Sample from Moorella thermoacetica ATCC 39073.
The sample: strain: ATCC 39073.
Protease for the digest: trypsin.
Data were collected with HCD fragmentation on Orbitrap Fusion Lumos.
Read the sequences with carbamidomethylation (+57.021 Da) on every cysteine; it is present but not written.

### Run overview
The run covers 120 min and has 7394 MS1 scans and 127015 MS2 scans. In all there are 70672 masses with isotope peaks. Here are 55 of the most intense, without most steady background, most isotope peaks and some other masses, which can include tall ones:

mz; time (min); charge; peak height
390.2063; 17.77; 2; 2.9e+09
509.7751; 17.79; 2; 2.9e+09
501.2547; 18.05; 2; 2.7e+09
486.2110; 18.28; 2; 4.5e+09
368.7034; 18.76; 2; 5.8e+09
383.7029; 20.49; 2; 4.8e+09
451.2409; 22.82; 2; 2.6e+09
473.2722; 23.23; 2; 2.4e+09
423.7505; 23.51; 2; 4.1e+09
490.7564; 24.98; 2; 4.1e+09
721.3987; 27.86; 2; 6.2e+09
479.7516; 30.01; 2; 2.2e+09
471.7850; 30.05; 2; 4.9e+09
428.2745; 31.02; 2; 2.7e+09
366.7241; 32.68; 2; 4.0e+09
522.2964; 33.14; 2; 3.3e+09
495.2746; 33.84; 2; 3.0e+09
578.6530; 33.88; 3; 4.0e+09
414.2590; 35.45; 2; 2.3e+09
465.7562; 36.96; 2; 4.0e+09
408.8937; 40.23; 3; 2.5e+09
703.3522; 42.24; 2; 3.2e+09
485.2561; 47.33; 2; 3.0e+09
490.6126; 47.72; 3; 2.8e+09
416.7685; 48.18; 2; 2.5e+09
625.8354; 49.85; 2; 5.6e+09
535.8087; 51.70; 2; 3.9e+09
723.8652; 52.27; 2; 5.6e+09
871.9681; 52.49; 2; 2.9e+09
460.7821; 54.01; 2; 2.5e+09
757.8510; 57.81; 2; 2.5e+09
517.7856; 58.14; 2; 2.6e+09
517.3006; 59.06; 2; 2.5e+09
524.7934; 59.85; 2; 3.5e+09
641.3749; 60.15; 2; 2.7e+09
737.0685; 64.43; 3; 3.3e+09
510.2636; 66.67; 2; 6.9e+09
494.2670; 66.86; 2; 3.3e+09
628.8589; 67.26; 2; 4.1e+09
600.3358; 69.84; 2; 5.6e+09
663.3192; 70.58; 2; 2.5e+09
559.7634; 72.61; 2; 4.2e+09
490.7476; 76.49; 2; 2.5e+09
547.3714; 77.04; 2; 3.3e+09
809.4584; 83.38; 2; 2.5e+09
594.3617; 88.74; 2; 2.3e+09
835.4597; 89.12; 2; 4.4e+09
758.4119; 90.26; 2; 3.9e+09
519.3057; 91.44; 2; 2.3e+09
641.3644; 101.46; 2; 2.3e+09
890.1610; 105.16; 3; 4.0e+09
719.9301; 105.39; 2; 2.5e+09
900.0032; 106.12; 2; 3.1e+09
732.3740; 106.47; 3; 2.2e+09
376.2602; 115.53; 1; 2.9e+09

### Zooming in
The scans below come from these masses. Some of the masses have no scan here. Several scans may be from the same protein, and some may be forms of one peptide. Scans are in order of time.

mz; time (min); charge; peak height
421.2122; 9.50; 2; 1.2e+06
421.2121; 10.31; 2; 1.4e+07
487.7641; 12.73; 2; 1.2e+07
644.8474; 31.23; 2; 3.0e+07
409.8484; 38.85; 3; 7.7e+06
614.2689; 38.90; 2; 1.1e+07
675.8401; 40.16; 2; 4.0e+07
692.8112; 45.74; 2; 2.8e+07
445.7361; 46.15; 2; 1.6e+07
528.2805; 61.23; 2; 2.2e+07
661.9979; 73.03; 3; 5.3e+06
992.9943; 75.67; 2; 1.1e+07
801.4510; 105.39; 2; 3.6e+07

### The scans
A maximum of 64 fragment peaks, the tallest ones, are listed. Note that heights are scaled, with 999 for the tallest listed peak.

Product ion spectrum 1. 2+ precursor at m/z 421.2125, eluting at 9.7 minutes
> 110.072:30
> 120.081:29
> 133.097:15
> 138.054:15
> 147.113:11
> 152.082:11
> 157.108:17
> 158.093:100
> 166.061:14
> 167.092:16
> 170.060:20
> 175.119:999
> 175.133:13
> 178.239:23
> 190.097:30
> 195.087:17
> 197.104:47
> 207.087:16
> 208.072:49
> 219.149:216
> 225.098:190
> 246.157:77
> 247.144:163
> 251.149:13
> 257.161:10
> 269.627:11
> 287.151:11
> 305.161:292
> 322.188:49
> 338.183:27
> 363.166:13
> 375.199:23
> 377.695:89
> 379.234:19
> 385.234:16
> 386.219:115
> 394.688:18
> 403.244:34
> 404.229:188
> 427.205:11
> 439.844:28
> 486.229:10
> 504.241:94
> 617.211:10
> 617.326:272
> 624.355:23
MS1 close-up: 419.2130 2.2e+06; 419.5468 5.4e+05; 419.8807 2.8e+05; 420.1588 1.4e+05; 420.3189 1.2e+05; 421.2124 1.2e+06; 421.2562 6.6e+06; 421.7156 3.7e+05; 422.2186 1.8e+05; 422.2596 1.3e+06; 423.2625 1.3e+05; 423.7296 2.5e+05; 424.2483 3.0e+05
Peak identities:
175.119  y1
246.157  y2
375.199  y3
504.241  y4
617.326  y5
377.695  y6(2+)
225.098  b2
338.183  b3
157.108  y1-H2O
158.093  y1-NH3
486.229  y4-H2O
207.087  b2-H2O
197.104  a2
251.149  int. HL
110.072  Imm-H
Call: SHLEEAR 0.99

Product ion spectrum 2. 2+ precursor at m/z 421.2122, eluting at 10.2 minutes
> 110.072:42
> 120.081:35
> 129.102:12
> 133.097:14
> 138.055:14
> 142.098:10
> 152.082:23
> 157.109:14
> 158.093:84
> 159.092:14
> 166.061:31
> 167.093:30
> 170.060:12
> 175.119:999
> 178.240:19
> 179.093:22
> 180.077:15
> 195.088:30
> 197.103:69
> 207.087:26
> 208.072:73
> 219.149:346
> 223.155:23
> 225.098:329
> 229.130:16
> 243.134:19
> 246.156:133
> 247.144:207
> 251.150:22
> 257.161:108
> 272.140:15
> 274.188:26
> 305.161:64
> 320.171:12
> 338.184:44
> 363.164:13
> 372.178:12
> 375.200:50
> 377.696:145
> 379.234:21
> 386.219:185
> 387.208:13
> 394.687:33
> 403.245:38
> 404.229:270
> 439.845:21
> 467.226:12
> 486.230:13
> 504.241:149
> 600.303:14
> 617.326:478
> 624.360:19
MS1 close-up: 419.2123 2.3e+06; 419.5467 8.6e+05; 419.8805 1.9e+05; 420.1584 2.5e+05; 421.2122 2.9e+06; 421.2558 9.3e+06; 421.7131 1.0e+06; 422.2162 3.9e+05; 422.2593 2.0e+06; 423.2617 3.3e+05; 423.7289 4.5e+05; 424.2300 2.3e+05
The same precursor as scan 1 and at about the same time. Recurring here: that scan's b2, b3, y1, y2, y3, y4, y5 and y6(2+).
Peak identities:
175.119  y1
246.156  y2
375.200  y3
504.241  y4
617.326  y5
377.696  y6(2+)
225.098  b2
338.184  b3
467.226  b4
157.109  y1-H2O
158.093  y1-NH3
229.130  y2-NH3
486.230  y4-H2O
600.303  y5-NH3
207.087  b2-H2O
320.171  b3-H2O
197.103  a2
223.155  int. HL-CO
243.134  int. LE
251.150  int. HL
372.178  int. LEE
110.072  Imm-H
Call: SHLEEAR 0.99

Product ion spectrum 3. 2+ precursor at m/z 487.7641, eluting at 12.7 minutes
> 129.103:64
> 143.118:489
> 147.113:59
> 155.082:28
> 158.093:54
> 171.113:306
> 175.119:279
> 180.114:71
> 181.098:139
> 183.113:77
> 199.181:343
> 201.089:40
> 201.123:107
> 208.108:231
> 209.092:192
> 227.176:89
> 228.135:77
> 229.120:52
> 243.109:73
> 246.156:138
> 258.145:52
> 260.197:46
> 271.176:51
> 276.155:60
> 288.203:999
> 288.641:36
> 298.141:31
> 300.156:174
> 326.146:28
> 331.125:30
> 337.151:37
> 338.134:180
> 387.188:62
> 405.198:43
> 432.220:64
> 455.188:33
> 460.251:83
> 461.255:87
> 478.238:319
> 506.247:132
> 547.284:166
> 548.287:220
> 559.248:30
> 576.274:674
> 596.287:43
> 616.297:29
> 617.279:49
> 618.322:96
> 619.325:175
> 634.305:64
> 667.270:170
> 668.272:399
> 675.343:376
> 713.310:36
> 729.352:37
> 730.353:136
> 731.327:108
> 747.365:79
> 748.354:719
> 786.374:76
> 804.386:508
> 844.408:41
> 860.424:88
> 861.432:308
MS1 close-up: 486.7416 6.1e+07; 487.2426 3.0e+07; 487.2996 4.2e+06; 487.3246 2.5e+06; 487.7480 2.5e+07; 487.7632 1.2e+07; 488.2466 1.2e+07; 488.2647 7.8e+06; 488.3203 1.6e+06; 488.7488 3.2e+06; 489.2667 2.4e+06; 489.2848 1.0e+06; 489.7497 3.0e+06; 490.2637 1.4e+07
Peak identities:
147.113  y1
276.155  y2
405.198  y3
506.247  y4
634.305  y5
748.354  y6
861.432  y7
227.176  b2
129.103  y1-H2O
258.145  y2-H2O
387.188  y3-H2O
616.297  y5-H2O
617.279  y5-NH3
731.327  y6-NH3
844.408  y7-NH3
199.181  a2
Call: ILNQTEEK 0.99
Looks chimeric with: QPEASGDIR (2+), giving y1 175.119, y2 288.203, y4 460.251, y5 547.284, y6 618.322, y7 747.365

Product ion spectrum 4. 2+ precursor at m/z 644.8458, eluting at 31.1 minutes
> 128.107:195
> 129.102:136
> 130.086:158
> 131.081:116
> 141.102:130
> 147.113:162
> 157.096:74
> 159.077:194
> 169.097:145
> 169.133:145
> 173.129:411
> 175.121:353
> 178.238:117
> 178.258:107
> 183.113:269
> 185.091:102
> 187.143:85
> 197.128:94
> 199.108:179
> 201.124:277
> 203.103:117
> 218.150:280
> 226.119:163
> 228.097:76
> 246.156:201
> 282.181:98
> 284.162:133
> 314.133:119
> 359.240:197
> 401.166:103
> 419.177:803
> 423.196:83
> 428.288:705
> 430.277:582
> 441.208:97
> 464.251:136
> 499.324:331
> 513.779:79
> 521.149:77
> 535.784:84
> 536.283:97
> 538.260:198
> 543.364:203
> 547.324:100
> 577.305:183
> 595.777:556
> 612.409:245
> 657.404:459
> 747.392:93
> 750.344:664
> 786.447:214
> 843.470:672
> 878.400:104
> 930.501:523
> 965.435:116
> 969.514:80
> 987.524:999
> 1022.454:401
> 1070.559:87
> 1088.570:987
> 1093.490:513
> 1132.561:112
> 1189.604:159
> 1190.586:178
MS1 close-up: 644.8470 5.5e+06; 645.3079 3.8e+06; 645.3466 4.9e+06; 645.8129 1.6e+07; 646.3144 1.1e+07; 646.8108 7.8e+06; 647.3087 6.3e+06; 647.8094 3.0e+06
Peak identities:
175.121  y1
246.156  y2
359.240  y3
430.277  y4
543.364  y5
657.404  y6
786.447  y7
843.470  y8
930.501  y9
987.524  y10
1088.570  y11
201.124  b2
969.514  y10-H2O
1070.559  y11-H2O
535.784  y11-H2O(2+)
183.113  b2-H2O
284.162  b3-H2O
173.129  a2
131.081  int. TG-CO
159.077  int. TG
185.091  int. TT-H2O
203.103  int. TT
536.283  y11-H2O(2+) M+1
Call: VTTGSGENIALAR 0.99
Looks chimeric with: VPAGSQPDFTDR (2+), giving b2 197.128, y4 538.260, y6 750.344, y7 878.400, y8 965.435, y9 1022.454, y10 1093.490

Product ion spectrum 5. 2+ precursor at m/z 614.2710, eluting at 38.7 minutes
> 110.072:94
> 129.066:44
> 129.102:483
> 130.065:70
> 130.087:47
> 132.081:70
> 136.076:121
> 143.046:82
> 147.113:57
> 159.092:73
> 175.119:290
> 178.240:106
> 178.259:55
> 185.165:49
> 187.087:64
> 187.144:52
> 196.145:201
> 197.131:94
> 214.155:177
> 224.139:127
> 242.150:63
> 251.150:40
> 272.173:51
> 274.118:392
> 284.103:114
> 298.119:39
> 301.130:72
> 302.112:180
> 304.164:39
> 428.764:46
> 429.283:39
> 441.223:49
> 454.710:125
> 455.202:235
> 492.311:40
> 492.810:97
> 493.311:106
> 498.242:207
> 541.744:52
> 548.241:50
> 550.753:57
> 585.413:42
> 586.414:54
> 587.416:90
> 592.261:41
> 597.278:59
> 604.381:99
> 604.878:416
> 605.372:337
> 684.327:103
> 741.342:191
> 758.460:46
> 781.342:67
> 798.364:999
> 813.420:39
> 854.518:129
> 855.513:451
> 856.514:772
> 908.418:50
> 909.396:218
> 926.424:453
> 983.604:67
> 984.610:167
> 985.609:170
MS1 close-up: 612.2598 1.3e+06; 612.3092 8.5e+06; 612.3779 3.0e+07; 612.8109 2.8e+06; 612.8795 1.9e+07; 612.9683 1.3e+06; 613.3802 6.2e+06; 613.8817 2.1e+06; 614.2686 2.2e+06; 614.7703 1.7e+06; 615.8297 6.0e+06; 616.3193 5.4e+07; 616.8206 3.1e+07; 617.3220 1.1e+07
Peak identities:
175.119  y1
304.164  y2
441.223  y3
498.242  y4
684.327  y5
741.342  y6
798.364  y7
926.424  y8
302.112  b2
781.342  y7-NH3
908.418  y8-H2O
909.396  y8-NH3
454.710  y8-H2O(2+)
455.202  y8-NH3(2+)
548.241  y9-NH3(2+)
284.103  b2-H2O
274.118  a2
301.130  int. GGW
110.072  Imm-H
159.092  Imm-W
Call: DWQGGWGHER 0.99

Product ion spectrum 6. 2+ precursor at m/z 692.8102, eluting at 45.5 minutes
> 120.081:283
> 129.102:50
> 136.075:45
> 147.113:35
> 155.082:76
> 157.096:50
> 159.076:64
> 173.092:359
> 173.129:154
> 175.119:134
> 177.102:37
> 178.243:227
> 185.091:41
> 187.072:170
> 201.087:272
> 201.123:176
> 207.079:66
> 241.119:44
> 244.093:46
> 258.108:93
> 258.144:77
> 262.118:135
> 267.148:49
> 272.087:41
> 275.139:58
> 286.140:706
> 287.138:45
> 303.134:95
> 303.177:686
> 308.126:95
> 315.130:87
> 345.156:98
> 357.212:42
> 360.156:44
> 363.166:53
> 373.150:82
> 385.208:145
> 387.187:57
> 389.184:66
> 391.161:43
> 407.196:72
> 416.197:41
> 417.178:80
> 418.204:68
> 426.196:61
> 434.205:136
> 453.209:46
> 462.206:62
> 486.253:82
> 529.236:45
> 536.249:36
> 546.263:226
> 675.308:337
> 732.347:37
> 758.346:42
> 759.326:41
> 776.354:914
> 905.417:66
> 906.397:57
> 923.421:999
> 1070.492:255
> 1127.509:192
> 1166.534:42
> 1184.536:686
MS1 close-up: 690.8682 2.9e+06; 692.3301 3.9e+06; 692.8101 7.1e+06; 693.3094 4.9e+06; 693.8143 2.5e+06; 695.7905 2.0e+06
Peak identities:
175.119  y1
303.177  y2
418.204  y3
546.263  y4
675.308  y5
776.354  y6
923.421  y7
1070.492  y8
1127.509  y9
1184.536  y10
201.087  b2
258.108  b3
315.130  b4
529.236  y4-NH3
758.346  y6-H2O
759.326  y6-NH3
905.417  y7-H2O
906.397  y7-NH3
453.209  y7-H2O(2+)
1166.534  y10-H2O
173.092  a2
159.076  int. EG-CO
187.072  int. EG
244.093  int. QD
262.118  int. GGF
391.161  int. EGGF
120.081  Imm-F
Call: AEGGFFTEQDQR 0.99

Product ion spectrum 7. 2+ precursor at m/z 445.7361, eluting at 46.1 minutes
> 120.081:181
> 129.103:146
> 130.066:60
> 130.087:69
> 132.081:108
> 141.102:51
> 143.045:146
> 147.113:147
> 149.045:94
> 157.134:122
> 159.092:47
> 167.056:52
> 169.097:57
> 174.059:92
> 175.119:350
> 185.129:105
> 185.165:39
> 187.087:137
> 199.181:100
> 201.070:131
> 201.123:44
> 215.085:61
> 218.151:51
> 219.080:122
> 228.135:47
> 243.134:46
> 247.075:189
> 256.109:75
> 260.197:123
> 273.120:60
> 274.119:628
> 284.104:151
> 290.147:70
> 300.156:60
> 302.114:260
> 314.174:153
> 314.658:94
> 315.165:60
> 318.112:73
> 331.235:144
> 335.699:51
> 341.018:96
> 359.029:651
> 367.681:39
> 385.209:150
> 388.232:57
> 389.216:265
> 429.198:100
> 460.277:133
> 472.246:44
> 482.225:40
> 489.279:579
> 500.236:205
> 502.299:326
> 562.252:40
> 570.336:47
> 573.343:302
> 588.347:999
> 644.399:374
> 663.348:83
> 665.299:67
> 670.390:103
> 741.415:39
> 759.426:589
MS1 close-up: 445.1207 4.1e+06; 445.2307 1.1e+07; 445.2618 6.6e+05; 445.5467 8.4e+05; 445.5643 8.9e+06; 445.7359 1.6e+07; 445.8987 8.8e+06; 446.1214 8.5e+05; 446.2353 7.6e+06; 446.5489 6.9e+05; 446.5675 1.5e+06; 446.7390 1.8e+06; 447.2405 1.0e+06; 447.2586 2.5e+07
Peak identities:
147.113  y1
260.197  y2
331.235  y3
460.277  y4
644.399  y6
759.426  y7
247.075  b2
318.112  b3
129.103  y1-H2O
130.087  y1-NH3
741.415  y7-H2O
219.080  a2
Call: MDALEAIK 0.99
Looks chimeric with: MKEEFPAIVDR (3+), giving y1 175.119, y2 290.147, y3 389.216, y4 502.299, b5 665.299, y6 670.390

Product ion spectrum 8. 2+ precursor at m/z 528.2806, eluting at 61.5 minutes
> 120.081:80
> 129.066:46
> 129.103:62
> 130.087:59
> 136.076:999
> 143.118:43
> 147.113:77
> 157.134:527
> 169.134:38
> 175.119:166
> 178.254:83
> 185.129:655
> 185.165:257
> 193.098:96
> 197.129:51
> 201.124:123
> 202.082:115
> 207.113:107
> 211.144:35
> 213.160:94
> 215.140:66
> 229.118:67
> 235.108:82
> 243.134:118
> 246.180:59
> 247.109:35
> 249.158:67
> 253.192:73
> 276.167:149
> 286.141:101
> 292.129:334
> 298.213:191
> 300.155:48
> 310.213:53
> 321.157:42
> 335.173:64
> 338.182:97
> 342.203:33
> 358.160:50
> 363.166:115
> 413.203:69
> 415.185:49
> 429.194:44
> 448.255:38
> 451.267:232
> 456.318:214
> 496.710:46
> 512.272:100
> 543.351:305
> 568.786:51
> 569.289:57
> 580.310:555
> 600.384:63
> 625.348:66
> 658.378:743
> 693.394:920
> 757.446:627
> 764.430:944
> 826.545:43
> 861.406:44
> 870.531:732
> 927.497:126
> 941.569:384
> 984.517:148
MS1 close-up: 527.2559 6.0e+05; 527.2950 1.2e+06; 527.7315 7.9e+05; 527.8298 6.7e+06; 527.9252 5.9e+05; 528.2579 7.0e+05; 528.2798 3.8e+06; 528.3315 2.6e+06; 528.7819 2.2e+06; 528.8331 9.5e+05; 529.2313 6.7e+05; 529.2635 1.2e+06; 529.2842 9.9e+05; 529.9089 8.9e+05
Peak identities:
175.119  y1
338.182  y2
451.267  y3
580.310  y4
693.394  y5
764.430  y6
927.497  y7
984.517  y8
129.066  b2
292.129  b3
363.166  b4
321.157  y2-NH3
335.173  a4
136.076  Imm-Y
Call: AGYALELYR 0.99
Looks chimeric with: IALVDSPLVK (2+), giving y1 147.113, b2 185.129, y2 246.180, b3 298.213, y4 456.318, y5 543.351, y6 658.378, y7 757.446, y8 870.531, y9 941.569

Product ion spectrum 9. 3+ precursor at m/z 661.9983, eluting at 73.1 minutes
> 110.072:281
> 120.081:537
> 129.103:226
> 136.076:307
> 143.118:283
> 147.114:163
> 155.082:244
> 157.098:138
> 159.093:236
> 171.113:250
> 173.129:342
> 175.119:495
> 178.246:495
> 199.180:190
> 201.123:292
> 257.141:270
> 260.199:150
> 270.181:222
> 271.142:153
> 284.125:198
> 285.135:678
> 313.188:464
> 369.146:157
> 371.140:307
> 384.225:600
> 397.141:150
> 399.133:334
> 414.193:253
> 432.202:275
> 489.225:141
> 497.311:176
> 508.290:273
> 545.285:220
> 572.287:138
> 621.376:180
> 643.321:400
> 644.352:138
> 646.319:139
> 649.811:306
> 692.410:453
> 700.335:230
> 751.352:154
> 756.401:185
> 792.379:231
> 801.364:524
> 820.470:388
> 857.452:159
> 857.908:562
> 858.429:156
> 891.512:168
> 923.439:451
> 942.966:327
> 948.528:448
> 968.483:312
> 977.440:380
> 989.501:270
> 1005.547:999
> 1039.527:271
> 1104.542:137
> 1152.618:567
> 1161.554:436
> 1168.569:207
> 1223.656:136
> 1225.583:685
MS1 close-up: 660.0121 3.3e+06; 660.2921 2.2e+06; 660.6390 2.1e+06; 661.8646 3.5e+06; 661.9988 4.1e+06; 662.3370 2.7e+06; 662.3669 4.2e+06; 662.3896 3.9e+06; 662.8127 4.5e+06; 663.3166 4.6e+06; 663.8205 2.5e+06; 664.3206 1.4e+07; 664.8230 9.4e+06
Peak identities:
147.114  y1
260.199  y2
989.501  y9
1104.542  y10
1161.554  y11
649.811  y12(2+)
700.335  y13(2+)
801.364  y15(2+)
857.908  y16(2+)
942.966  y18(2+)
157.098  b2
270.181  b3
756.401  y6-H2O
129.103  a2
313.188  int. QAL
110.072  Imm-H
159.093  Imm-W
Call: VGIISDTHGDGSAWEQALK 0.99

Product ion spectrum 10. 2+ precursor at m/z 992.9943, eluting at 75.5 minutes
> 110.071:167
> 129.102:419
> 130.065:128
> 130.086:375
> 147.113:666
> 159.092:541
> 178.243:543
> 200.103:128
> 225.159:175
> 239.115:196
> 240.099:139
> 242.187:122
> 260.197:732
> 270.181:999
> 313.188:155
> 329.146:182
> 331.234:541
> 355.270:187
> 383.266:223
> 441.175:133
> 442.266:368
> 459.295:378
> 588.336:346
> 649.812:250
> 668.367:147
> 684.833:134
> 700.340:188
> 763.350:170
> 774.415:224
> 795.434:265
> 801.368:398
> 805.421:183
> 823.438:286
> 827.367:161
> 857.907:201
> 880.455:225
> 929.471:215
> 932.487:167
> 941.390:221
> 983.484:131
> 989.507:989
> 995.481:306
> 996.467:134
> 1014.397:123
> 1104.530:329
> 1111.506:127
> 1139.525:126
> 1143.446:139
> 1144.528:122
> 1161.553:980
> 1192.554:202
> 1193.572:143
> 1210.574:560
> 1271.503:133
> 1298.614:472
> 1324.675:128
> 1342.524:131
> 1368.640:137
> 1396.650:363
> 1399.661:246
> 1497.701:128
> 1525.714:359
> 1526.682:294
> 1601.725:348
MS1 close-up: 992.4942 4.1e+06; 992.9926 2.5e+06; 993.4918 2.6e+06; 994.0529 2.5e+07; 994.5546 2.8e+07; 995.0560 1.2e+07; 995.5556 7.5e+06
Peak identities:
147.113  y1
260.197  y2
331.234  y3
459.295  y4
588.336  y5
774.415  y6
932.487  y8
989.507  y9
1104.530  y10
1161.553  y11
1298.614  y12
649.812  y12(2+)
1399.661  y13
700.340  y13(2+)
1601.725  y15
801.368  y15(2+)
857.907  y16(2+)
270.181  b3
383.266  b4
823.438  b8
880.455  b9
995.481  b10
1139.525  b12
1210.574  b13
1396.650  b14
763.350  b15(2+)
130.086  y1-NH3
442.266  y4-NH3
1144.528  y11-NH3
668.367  b7-H2O
805.421  b8-H2O
1192.554  b13-H2O
129.102  a2
242.187  a3
355.270  a4
795.434  a8
983.484  prec-H2O(2+)
200.103  int. QA
239.115  int. TH
313.188  int. QAL
329.146  int. EQA
441.175  int. SDTH
110.071  Imm-H
159.092  Imm-W
Call: VGIISDTHGDGSAWEQALK isolated at M+1 0.99

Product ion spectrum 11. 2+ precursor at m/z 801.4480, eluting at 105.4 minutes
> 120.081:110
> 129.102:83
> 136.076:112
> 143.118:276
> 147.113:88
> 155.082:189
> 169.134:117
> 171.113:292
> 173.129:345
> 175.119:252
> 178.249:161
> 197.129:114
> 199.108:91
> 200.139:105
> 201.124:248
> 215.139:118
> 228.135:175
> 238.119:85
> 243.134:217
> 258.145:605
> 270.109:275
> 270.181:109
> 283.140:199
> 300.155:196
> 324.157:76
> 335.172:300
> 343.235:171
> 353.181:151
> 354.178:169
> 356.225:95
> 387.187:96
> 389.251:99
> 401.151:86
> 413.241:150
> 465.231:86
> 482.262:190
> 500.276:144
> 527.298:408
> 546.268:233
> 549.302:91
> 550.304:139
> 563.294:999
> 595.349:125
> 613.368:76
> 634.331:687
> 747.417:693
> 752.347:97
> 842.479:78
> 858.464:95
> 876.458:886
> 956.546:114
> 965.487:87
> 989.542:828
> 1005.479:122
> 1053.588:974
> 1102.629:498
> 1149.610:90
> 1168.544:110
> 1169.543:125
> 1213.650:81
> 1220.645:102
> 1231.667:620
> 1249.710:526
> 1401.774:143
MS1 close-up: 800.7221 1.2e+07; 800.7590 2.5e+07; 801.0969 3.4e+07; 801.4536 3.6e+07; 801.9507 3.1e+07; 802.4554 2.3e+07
Peak identities:
175.119  y1
563.294  y5
634.331  y6
747.417  y7
876.458  y8
989.542  y9
1102.629  y10
1231.667  y11
1401.774  y13
201.124  b2
258.145  b3
500.276  b5
546.268  y5-NH3
1213.650  y11-H2O
482.262  b5-H2O
595.349  b6-H2O
173.129  a2
143.118  int. LG-CO
155.082  int. PG
171.113  int. LG
215.139  int. IE-CO
243.134  int. IE
300.155  int. GIE
413.241  int. LGIE
136.076  Imm-Y
Call: SLGIELLELAPGYAR 0.99

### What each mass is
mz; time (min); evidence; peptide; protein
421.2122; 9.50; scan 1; SHLEEAR; Uncharacterized protein (Q2RHZ5)
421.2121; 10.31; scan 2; SHLEEAR; Uncharacterized protein (Q2RHZ5)
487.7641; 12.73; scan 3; ILNQTEEK; Uncharacterized protein (Q2RHZ5)
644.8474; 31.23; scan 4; VTTGSGENIALAR; Phenylacetic acid degradation protein PaaD (Q2RLF3)
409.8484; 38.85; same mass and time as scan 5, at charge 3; DWQGGWGHER; Uncharacterized protein (Q2RHZ5)
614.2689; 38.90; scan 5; DWQGGWGHER; Uncharacterized protein (Q2RHZ5)
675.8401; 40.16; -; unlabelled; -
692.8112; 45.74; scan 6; AEGGFFTEQDQR; Uncharacterized protein (Q2RHZ5)
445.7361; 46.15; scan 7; MDALEAIK; Phenylacetic acid degradation protein PaaD (Q2RLF3)
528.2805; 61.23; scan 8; AGYALELYR; Uncharacterized protein (Q2RHZ5)
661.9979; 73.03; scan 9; VGIISDTHGDGSAWEQALK; Phosphoesterase (Q2RK03)
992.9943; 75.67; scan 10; VGIISDTHGDGSAWEQALK isolated at M+1; Phosphoesterase (Q2RK03)
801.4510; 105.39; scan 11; SLGIELLELAPGYAR; Phenylacetic acid degradation protein PaaD (Q2RLF3)

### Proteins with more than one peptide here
- Scans 1, 2, 3, 5, 6 and 8: 5 peptides of Uncharacterized protein (Moth_1642, Q2RHZ5). These scans cover residues 29-38, 41-49, 57-63 and 66-85 of its 101 residues.
- Scans 4, 7 and 11: 3 peptides of Phenylacetic acid degradation protein PaaD (Moth_0402, Q2RLF3). These scans cover residues 1-8, 19-33 and 112-124 of its 134 residues.